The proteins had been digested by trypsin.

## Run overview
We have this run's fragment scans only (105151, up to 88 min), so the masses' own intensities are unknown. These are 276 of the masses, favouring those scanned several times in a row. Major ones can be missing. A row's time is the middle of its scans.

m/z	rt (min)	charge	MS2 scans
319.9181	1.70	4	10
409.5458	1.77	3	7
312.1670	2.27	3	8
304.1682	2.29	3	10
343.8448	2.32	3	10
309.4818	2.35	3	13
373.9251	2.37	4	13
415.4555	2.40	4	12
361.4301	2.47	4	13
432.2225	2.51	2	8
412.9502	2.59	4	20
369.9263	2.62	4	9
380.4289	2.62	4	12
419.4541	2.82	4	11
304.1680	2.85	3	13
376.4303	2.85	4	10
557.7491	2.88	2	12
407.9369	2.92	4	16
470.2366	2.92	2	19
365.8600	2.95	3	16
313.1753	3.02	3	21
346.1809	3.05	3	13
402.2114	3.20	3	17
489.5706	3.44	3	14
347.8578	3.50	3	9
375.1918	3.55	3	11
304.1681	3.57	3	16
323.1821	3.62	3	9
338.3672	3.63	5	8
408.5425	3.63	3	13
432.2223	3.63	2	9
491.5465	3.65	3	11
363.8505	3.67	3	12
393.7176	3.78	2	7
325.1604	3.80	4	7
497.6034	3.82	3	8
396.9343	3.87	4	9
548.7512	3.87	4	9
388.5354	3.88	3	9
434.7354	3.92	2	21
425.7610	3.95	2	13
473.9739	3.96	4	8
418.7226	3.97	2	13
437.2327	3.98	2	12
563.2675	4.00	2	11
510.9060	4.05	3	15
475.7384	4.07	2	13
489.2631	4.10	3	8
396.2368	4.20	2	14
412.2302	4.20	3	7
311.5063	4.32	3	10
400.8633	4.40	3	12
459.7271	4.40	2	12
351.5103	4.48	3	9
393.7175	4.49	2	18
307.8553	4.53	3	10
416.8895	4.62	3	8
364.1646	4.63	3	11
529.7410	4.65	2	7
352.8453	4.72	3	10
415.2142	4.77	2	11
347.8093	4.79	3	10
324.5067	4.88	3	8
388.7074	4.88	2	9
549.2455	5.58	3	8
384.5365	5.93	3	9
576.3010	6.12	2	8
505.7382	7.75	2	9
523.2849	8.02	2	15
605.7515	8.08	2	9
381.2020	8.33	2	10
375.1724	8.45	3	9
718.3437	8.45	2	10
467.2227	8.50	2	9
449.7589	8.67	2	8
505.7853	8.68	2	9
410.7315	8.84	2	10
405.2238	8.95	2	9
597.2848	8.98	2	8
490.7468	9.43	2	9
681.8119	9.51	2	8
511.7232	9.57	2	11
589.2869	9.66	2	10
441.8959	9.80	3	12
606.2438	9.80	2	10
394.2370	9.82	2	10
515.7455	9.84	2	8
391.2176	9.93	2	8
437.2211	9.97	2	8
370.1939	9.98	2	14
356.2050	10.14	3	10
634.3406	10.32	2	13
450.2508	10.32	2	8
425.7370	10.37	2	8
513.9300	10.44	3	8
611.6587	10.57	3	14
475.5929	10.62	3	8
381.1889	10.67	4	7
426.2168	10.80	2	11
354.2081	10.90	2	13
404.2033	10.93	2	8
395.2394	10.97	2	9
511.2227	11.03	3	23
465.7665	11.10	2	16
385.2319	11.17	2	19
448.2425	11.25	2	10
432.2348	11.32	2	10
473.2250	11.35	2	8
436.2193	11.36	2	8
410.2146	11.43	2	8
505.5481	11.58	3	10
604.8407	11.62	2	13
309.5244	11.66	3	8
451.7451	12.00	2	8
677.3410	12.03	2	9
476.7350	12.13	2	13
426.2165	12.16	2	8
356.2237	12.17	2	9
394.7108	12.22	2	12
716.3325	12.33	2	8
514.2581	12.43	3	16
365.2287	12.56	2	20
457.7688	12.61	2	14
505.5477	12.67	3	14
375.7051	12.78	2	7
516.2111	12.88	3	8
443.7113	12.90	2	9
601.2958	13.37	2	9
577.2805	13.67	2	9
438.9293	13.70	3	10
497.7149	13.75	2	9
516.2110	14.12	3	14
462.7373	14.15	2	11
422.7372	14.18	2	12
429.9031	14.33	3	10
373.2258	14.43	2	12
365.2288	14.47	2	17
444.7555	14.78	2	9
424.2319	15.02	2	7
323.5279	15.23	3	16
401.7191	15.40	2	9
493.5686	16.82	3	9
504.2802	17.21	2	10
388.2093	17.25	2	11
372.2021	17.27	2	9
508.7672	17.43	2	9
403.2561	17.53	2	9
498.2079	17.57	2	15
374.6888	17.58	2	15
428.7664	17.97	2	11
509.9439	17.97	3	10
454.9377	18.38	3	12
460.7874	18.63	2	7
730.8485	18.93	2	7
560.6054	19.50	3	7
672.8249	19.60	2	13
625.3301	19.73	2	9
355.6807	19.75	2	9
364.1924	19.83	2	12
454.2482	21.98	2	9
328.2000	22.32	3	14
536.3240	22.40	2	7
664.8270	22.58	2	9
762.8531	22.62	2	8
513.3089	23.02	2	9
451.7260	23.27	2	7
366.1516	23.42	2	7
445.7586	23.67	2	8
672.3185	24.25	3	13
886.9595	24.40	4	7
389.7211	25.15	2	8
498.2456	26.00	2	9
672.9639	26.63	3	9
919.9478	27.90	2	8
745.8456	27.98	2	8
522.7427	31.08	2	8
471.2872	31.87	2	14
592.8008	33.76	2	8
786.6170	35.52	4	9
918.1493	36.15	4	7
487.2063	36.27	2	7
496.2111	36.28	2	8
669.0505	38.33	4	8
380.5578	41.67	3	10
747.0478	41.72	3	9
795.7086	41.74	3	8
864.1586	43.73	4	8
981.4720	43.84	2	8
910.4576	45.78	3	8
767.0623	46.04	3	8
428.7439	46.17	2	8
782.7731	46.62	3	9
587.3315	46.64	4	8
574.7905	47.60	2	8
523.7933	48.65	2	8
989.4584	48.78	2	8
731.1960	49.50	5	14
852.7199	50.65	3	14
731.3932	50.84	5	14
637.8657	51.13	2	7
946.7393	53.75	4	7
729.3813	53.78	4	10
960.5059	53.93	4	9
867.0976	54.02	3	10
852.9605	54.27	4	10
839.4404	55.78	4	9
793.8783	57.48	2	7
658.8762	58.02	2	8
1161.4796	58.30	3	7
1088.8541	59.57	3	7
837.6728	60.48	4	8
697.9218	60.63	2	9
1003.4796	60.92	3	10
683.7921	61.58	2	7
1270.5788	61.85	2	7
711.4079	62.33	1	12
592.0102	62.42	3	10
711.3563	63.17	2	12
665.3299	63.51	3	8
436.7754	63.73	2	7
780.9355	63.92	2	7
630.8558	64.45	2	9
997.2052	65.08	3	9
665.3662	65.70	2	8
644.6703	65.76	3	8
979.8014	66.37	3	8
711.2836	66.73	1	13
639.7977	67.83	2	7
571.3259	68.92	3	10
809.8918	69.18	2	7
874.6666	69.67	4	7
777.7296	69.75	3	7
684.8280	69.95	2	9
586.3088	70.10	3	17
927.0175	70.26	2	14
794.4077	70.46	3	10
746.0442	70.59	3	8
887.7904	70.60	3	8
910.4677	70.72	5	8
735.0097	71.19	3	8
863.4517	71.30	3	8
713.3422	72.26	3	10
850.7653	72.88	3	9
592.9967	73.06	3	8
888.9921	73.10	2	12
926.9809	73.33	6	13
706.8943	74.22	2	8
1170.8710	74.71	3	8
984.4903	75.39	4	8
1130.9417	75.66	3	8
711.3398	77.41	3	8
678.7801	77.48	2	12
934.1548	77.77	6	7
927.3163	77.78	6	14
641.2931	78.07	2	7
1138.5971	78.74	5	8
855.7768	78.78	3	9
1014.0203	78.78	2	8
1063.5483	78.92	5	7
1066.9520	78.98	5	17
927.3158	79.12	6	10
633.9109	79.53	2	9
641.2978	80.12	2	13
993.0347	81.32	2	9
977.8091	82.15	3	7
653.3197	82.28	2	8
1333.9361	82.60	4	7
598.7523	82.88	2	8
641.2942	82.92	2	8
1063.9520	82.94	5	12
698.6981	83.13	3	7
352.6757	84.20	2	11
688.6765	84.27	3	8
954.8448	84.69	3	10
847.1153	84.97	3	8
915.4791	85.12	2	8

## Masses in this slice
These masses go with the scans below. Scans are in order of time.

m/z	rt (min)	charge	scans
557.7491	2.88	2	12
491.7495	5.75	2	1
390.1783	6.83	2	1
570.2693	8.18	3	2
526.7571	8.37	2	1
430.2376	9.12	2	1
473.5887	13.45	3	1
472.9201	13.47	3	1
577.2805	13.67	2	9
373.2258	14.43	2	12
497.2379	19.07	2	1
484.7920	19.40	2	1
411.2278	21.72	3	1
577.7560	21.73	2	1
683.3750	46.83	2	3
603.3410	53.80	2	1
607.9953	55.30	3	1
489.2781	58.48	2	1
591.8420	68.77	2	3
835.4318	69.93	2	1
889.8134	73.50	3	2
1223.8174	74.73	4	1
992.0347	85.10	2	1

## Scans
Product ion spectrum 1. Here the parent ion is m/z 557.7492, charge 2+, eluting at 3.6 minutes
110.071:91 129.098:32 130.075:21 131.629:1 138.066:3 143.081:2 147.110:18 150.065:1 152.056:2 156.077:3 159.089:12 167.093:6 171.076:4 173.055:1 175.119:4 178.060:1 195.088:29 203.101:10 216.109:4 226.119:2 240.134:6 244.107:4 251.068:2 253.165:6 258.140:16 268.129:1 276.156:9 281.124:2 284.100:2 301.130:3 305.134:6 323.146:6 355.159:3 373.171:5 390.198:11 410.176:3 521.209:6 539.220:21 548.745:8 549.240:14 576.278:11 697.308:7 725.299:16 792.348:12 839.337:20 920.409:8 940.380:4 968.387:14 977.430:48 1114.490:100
Fragment ions: 1114.490: p, 110.071: imm H, 977.430: y8, 195.088: b2, 539.220: b5, 839.337: b7, 147.110: y1, 258.140: y2-18, 725.299: b6, 968.387: b8, 549.240: p-17^2, 792.348: y6, 159.089: imm W, 390.198: y3, 576.278: y4, 276.156: y2, 548.745: p-18^2, 920.409: y7, 697.308: a6, 305.134: b3-18, 323.146: b3, 521.209: b5-18, 167.093: a2, 373.171: y3-17, 301.130: internal WN, 410.176: b4
Best match: HGQSEWNEK 99%

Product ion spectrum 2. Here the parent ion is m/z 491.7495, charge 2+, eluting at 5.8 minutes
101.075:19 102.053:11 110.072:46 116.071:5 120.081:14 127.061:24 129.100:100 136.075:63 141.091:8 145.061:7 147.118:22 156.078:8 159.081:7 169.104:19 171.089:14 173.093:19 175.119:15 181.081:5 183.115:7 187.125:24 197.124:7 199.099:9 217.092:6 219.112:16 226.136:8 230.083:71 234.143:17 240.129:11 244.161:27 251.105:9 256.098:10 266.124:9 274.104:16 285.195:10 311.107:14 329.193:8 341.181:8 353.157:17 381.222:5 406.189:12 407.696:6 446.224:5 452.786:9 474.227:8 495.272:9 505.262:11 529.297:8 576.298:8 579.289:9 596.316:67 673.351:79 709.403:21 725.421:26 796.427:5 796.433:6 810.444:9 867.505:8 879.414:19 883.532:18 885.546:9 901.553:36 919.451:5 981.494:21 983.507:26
Fragment ions: 596.316: y5, 110.072: imm H, 244.161: y2, 709.403: y6, 274.104: b3, 256.098: b3-18, 495.272: y4, 579.289: y5-17, 810.444: y7, 145.061: a2, 381.222: y3
Best match: GDTITNHPK 99%

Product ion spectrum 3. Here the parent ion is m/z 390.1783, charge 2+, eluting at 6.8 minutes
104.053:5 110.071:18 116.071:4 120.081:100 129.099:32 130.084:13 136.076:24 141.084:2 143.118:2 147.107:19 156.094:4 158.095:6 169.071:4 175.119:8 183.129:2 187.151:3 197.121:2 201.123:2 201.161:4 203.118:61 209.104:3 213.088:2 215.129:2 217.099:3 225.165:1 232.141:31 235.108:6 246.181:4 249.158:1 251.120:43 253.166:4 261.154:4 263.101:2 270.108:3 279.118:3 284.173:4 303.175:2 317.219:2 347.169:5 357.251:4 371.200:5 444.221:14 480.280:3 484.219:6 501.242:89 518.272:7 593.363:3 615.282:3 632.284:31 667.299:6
Fragment ions: 120.081: imm F, 501.242: y5, 232.141: y2, 632.284: y6, 444.221: y4, 175.119: y1, 484.219: y5-17, 158.095: y1-17, 347.169: y3, 104.053: imm M, 279.118: b2, 270.108: internal GPD, 213.088: internal PD
Best match: FMGPDGR 99%

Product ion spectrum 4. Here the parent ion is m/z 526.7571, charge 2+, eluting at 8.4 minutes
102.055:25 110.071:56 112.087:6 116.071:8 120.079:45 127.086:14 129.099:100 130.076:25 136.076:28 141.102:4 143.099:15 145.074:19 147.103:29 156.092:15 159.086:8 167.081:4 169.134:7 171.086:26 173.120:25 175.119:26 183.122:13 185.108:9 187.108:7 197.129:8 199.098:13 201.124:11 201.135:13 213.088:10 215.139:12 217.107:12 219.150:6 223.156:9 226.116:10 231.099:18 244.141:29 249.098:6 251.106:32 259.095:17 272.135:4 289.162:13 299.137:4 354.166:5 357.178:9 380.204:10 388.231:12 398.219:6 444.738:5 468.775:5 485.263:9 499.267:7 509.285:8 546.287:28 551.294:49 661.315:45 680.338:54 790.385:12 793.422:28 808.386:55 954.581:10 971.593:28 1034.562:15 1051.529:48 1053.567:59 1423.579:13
Fragment ions: 680.338: y5, 551.294: y4, 793.422: y6, 136.076: imm Y, 175.119: y1, 102.055: a1, 231.099: a2, 259.095: b2, 289.162: y2, 388.231: y3, 112.087: imm R-17, 354.166: b3-18, 272.135: y2-17
Best match: EEIEYVNR with an M+1 precursor 99%

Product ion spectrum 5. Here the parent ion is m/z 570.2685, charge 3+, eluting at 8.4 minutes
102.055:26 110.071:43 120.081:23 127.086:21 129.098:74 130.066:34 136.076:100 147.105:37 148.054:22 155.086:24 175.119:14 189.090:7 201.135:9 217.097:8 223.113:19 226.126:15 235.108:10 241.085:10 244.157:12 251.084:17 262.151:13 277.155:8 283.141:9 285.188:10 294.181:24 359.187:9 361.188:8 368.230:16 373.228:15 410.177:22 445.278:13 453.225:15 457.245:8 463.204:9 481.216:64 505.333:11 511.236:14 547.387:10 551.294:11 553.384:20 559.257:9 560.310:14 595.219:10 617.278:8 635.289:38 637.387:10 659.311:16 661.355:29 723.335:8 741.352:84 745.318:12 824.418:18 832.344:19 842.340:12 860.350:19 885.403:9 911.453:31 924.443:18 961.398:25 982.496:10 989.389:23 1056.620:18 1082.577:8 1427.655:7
Fragment ions: 120.081: imm F, 659.311: y13^2, 175.119: y1, 262.151: y2, 745.318: b7-17, 235.108: a2, 359.187: y6^2, 723.335: y14^2, 189.090: y3^2, 1427.655: y14-18
Best match: DFQGLNSGGDSRPDSR with an M+1 precursor 60%

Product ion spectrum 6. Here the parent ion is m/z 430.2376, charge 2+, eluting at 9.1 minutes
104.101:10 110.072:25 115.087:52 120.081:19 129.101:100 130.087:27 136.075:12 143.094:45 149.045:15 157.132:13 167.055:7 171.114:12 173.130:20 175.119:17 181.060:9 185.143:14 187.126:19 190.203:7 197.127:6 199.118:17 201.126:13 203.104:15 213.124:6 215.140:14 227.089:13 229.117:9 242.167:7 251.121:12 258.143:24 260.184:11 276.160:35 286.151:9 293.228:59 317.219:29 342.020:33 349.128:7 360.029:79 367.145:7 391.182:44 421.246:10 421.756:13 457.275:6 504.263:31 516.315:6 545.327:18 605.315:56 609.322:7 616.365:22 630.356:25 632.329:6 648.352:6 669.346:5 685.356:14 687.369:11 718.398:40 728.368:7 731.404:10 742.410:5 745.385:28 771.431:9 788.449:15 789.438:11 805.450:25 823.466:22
Fragment ions: 745.385: y6, 630.356: y5, 175.119: y1, 201.126: a2, 229.117: b2, 286.151: y2-18, 728.368: y6-17, 516.315: y4
Best match: LDNLVER with an M+1 precursor 75%

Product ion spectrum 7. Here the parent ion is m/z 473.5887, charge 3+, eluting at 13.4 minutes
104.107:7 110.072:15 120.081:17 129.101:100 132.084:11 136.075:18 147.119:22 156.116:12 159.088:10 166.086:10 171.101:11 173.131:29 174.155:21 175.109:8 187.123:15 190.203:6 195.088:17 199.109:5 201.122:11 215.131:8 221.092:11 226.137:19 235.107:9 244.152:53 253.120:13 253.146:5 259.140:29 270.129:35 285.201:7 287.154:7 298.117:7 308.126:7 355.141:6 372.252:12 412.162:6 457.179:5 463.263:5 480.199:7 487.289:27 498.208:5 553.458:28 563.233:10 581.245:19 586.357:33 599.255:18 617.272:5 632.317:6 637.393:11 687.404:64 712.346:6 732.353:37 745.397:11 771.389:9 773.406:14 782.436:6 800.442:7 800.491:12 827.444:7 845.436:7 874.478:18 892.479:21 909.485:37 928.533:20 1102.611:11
Fragment ions: 687.404: y6, 586.357: y5, 487.289: y4, 599.255: b6-18, 800.491: y7, 1102.611: y11, 287.154: a2, 298.117: b2-17, 412.162: b4-17, 355.141: b3-17, 712.346: b7-18, 617.272: b6, 498.208: b5-18
Best match: QWGGSTLTVDKPK with an M+2 precursor 90%

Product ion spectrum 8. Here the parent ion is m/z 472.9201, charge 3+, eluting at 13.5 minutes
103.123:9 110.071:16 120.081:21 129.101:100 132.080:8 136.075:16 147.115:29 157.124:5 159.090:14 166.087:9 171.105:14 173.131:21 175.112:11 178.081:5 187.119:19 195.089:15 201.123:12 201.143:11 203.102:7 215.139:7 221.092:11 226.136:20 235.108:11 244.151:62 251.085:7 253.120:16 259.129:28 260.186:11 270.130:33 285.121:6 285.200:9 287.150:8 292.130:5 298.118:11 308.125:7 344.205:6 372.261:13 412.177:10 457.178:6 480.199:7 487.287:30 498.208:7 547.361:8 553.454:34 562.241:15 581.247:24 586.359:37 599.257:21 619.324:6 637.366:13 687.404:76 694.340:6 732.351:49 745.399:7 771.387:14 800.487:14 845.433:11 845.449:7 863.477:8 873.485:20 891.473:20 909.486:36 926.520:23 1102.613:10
Fragment ions: 129.101: y1-18, 687.404: y6, 244.151: y4^2, 586.359: y5, 487.287: y4, 147.115: y1, 599.257: b6-18, 800.487: y7, 159.090: imm W, 372.261: y3, 298.118: b2-17, 1102.613: y11, 287.150: a2, 498.208: b5-18, 344.205: y6^2
Best match: QWGGSTLTVDKPK 99%

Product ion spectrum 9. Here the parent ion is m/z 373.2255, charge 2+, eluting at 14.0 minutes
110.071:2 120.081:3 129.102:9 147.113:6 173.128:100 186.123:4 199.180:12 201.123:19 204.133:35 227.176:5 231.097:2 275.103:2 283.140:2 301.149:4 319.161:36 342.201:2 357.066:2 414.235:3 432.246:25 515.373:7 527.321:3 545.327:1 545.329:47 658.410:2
Fragment ions: 173.128: a2, 545.329: y5, 319.161: y3, 204.133: y2, 432.246: y4, 201.123: b2, 199.180: internal LI-28, 129.102: y1-18, 147.113: y1, 227.176: internal LI, 301.149: y3-18, 186.123: y2-18, 414.235: y4-18, 527.321: y5-18, 658.410: y6, 342.201: internal IID
Best match: SLIIDGK 99%

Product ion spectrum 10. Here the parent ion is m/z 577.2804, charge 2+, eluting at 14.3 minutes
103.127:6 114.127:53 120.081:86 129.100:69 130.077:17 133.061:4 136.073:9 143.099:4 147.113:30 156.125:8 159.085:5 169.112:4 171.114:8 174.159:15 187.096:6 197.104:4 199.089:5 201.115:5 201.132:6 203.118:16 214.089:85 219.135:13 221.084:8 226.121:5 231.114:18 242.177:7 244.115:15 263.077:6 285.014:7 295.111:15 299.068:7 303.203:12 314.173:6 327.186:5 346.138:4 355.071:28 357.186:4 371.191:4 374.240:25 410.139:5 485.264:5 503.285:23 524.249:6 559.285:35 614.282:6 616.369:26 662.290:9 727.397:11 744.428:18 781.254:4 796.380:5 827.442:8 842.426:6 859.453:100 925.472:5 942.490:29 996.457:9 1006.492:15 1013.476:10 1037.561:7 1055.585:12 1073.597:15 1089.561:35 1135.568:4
Fragment ions: 859.453: y8, 120.081: imm F, 147.113: y1, 942.490: y9-64, 616.369: y6, 374.240: y4, 503.285: y5, 744.428: y7, 231.114: b2-64, 1006.492: y9, 295.111: b2, 303.203: y3, 727.397: y7-17, 314.173: internal IEA, 842.426: y8-17, 410.139: b3, 371.191: internal QIE, 346.138: b3-64
Best match: FM[+15.9949]DQIEAGVK 99%

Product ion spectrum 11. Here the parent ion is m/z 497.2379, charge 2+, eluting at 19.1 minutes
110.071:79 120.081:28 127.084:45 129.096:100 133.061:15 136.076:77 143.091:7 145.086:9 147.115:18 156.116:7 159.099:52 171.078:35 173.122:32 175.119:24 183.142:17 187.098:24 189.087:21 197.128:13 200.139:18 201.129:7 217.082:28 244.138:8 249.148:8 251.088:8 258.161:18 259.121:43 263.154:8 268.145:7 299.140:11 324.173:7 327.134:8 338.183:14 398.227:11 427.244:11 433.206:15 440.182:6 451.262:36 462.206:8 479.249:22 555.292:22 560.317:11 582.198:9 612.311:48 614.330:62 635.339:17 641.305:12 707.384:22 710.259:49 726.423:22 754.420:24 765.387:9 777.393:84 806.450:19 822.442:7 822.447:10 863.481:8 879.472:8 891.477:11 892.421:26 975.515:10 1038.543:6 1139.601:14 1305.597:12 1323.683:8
Fragment ions: 777.393: y5, 136.076: imm Y, 614.330: y4, 451.262: y3, 217.082: b2, 892.421: y6, 175.119: y1, 189.087: a2, 338.183: y2
Best match: TDYYIYR 99%

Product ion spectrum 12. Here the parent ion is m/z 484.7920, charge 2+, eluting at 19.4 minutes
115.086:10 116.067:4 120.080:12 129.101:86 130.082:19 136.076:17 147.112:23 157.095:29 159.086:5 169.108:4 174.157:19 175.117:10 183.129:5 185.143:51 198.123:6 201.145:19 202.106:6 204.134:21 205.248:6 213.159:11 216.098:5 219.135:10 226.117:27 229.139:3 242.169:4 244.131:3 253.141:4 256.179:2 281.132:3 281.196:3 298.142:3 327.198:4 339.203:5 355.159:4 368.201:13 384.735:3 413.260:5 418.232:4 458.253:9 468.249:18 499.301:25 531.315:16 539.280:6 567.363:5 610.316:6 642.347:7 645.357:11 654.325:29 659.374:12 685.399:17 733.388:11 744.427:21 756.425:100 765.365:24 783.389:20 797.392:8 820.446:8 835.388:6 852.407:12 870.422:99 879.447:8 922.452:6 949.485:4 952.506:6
Fragment ions: 756.425: y7, 129.101: y1-18, 147.112: y1, 531.315: y5, 659.374: y6, 213.159: b2, 642.347: y6-17, 418.232: y4
Best match: VLPQLEAAK 99%

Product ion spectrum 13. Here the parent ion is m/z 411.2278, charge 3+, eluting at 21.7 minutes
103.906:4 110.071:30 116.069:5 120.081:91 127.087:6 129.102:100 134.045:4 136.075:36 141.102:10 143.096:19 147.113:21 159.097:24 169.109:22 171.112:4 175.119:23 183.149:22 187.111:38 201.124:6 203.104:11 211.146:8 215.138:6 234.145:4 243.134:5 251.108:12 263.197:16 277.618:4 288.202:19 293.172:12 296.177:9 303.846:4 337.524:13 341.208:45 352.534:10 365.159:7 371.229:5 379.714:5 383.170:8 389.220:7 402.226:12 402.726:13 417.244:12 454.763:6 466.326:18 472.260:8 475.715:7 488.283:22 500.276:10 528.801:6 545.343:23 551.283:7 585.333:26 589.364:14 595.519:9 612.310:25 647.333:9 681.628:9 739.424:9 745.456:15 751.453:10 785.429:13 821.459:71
Fragment ions: 120.081: imm F, 585.333: y5, 175.119: y1, 488.283: y4, 288.202: y2, 293.172: y5^2, 417.244: y3, 500.276: b4, 647.333: b5, 371.229: b3
Best match: KLEEFPAEIR 99%

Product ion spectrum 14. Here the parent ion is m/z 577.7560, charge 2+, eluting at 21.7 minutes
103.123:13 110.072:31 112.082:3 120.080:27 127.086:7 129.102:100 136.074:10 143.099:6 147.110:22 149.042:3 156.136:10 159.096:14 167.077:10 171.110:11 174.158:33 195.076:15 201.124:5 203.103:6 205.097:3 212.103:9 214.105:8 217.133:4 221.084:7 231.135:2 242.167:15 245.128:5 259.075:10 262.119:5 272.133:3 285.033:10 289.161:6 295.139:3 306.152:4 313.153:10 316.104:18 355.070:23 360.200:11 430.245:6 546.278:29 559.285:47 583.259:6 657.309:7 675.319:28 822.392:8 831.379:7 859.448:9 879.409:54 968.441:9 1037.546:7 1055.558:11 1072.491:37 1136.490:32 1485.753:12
Fragment ions: 879.409: y7, 546.278: y4, 675.319: y5, 120.080: imm F, 360.200: y3, 259.075: b2-17, 212.103: b2-64, 822.392: y6, 657.309: y5-18, 289.161: y2, 272.133: y2-17
Best match: QM[+15.9949]GFEWANR 99%

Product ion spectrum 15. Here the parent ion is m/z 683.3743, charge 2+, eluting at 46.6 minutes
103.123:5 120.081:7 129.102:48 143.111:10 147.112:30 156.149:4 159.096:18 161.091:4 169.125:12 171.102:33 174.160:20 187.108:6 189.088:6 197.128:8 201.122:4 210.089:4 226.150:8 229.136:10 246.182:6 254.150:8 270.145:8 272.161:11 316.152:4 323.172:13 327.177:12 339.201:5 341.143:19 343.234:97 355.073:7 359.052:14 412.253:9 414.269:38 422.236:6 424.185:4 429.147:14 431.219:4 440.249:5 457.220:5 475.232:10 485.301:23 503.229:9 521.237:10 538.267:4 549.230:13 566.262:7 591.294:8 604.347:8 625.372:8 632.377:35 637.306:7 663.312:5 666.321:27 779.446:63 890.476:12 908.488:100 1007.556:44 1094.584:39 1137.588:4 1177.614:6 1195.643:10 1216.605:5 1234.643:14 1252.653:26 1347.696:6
Fragment ions: 908.488: y8, 343.234: y3, 779.446: y7, 129.102: y1-18, 1007.556: y9, 1094.584: y10, 414.269: y4, 632.377: y6, 147.112: y1, 1252.653: y12, 1234.643: y12-18, 890.476: y8-18, 272.161: b3, 1195.643: y11, 197.128: internal PV, 254.150: b3-18, 120.081: imm F, 187.108: internal SV, 189.088: internal TS, 246.182: y2, 440.249: b5-18, 339.201: internal AAPV, 316.152: internal SVE, 161.091: internal TS-28, 424.185: internal EFF
Best match: LGTSVEFFAAPVK 99%

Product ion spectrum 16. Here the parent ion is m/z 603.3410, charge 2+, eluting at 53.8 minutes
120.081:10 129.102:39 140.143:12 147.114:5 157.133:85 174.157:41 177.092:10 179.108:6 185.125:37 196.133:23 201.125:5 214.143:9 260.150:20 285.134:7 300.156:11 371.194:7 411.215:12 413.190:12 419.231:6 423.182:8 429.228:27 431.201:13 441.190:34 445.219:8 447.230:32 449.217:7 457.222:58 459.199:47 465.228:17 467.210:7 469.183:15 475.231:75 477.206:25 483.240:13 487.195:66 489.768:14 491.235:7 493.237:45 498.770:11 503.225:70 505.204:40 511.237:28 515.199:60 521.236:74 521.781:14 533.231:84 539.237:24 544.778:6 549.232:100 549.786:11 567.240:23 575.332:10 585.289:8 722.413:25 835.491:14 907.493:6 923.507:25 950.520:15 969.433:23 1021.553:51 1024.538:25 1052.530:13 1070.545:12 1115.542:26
Fragment ions: 157.133: a2, 1021.553: y9, 129.102: y1-18, 185.125: b2, 722.413: y6, 950.520: y8, 835.491: y7, 575.332: y5, 120.081: imm F, 371.194: b4, 147.114: y1
Best match: AIADIFISVEK 99%

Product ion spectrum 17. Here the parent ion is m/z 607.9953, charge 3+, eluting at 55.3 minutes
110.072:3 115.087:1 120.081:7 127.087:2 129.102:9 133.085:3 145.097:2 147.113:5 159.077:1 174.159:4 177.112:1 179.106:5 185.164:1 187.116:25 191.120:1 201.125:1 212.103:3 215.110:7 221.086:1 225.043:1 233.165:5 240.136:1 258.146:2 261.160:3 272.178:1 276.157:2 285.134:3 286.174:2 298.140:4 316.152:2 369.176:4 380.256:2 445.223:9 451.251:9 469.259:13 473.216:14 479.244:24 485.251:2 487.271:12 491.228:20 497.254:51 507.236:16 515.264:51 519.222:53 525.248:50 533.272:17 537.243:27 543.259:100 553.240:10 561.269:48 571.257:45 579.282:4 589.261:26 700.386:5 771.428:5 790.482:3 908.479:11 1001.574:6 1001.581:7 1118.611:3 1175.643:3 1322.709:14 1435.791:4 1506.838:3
Fragment ions: 1322.709: y12, 908.479: y8, 129.102: y1-18, 120.081: imm F, 700.386: y6, 771.428: y7, 147.113: y1, 1435.791: y13, 298.140: b3-18, 369.176: b4-18, 1118.611: y10, 1506.838: y14, 1175.643: y11, 110.072: imm H, 276.157: y2, 258.146: y2-18, 316.152: b3
Best match: DVTAIFGPIHAPDVIEK 90%

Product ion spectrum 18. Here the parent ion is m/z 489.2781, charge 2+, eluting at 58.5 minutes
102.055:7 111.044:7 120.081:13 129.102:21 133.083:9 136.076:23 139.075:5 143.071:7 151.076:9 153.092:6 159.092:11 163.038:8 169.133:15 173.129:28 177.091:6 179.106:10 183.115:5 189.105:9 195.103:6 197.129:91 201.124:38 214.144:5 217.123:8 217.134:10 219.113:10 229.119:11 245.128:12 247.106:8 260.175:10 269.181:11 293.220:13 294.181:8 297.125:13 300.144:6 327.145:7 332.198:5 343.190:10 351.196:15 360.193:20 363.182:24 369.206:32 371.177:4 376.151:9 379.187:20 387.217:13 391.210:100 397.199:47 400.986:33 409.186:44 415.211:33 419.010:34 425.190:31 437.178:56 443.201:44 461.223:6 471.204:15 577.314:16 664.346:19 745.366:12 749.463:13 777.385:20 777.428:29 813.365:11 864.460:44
Fragment ions: 864.460: y7, 201.124: b2, 777.428: y6, 173.129: a2, 129.102: y1-18, 664.346: y5, 577.314: y4, 120.081: imm F, 159.092: imm W, 294.181: y2, 183.115: b2-18
Best match: LSLSWPFK 98%

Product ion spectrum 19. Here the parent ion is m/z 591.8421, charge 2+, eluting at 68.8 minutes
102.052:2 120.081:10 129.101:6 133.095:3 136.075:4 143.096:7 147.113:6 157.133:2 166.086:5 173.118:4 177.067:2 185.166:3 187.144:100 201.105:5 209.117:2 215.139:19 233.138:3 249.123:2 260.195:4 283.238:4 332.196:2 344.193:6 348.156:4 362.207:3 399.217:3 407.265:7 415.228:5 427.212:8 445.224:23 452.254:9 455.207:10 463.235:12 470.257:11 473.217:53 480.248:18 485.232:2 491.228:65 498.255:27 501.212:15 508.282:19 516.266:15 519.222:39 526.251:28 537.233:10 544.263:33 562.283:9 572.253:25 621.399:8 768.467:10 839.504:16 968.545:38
Fragment ions: 187.144: a2, 968.545: y8, 215.139: b2, 839.504: y7, 768.467: y6, 120.081: imm F, 562.283: b5, 621.399: y5, 407.265: y3, 147.113: y1, 129.101: y1-18, 260.195: y2, 348.156: internal EAF, 362.207: internal FLT, 332.196: internal AFL
Best match: TIEAFLTFIK 99%

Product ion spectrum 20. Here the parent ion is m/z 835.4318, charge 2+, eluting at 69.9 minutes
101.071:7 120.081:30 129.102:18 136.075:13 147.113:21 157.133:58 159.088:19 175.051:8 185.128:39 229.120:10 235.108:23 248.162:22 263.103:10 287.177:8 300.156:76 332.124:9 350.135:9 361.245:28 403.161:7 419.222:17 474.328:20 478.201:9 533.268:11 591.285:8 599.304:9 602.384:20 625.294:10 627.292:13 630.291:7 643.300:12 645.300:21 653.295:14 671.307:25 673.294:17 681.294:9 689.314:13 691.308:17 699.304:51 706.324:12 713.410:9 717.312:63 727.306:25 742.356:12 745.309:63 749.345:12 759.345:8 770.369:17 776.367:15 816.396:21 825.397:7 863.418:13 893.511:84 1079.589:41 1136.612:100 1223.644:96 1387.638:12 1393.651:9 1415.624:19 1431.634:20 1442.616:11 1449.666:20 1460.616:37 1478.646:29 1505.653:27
Fragment ions: 1136.612: y9, 1223.644: y10, 893.511: y7, 300.156: b3, 157.133: a2, 1079.589: y8, 185.128: b2, 120.081: imm F, 361.245: y3, 235.108: internal FS, 248.162: y2, 147.113: y1, 602.384: y5, 474.328: y4, 129.102: y1-18, 136.075: imm Y, 263.103: internal DF, 229.120: internal LD, 332.124: internal DFS-18, 350.135: internal DFS, 591.285: b6, 759.345: b7-18, 101.071: imm Q
Best match: ALDFSGWYQQILTK 99%

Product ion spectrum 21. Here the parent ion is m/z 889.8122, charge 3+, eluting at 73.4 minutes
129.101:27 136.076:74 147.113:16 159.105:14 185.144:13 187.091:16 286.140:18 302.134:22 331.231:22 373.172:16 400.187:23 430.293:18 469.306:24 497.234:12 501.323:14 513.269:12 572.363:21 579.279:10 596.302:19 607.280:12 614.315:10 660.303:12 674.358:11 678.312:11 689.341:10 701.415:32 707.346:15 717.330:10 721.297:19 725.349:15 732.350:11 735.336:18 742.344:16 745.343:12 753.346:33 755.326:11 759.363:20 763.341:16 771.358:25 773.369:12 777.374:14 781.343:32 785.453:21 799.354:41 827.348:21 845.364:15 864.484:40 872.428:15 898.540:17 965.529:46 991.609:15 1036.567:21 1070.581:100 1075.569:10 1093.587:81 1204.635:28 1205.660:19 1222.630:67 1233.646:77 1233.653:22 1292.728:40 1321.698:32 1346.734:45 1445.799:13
Fragment ions: 1070.581: b11, 1093.587: y11, 1233.646: b12, 136.076: imm Y, 1222.630: y12, 965.529: y9, 1346.734: b13, 864.484: y8, 701.415: y7, 1321.698: y13, 129.101: y1-18, 331.231: y3, 1036.567: y10, 785.453: b8, 1205.660: a12, 286.140: internal IGD, 898.540: b9, 147.113: y1, 1445.799: b14, 1075.569: y11-18
Best match: KVAGITTNIGDYLVEGATYEAAVALK 99%

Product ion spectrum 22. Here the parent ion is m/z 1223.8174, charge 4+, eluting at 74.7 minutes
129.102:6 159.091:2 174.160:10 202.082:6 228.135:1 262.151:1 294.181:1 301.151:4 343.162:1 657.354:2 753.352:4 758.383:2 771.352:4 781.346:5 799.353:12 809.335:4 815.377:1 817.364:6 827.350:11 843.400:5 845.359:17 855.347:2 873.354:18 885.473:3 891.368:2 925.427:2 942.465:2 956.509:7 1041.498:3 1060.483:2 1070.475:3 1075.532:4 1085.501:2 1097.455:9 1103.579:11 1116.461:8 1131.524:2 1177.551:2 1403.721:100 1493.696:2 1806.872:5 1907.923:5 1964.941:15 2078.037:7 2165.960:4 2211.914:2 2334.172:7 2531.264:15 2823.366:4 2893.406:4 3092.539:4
Fragment ions: none
Best match: no confident match

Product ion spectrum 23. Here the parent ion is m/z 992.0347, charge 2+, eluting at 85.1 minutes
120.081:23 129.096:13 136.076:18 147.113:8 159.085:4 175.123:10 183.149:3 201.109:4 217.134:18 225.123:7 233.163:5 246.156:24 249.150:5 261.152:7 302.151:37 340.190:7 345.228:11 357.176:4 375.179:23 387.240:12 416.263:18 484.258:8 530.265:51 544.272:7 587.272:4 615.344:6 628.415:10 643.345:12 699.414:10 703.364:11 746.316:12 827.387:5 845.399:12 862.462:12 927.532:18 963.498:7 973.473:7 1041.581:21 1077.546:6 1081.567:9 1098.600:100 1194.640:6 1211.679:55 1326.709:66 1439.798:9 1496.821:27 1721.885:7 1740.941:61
Fragment ions: 1098.600: y11, 1326.709: y13, 1740.941: y17, 1211.679: y12, 530.265: internal PFGLD, 302.151: internal PFG, 1496.821: y15, 246.156: y2, 120.081: imm F, 1041.581: y10, 416.263: y4, 927.532: y9, 643.345: internal PFGLDL, 862.462: y17-17^2, 345.228: y3, 628.415: y6, 1081.567: y11-17, 1439.798: y14, 225.123: b2-18, 340.190: b3, 544.272: b5, 1194.640: y12-17
Best match: [+42.0106]-SIPFGLDLGNNNAVLAVAR 99%

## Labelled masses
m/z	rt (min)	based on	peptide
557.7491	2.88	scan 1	HGQSEWNEK
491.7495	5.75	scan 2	GDTITNHPK
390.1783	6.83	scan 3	FMGPDGR
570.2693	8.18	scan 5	DFQGLNSGGDSRPDSR with an M+1 precursor (uncertain)
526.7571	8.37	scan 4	EEIEYVNR with an M+1 precursor
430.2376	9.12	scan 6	LDNLVER with an M+1 precursor (uncertain)
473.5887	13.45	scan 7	QWGGSTLTVDKPK with an M+2 precursor
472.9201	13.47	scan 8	QWGGSTLTVDKPK
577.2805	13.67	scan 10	FM[+15.9949]DQIEAGVK
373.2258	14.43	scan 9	SLIIDGK
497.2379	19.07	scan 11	TDYYIYR
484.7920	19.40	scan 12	VLPQLEAAK
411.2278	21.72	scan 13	KLEEFPAEIR
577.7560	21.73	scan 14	QM[+15.9949]GFEWANR
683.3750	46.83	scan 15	LGTSVEFFAAPVK
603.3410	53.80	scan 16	AIADIFISVEK
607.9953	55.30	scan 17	DVTAIFGPIHAPDVIEK
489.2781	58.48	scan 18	LSLSWPFK
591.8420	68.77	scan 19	TIEAFLTFIK
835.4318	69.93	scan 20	ALDFSGWYQQILTK
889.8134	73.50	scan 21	KVAGITTNIGDYLVEGATYEAAVALK
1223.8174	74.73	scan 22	unlabelled
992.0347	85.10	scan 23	[+42.0106]-SIPFGLDLGNNNAVLAVAR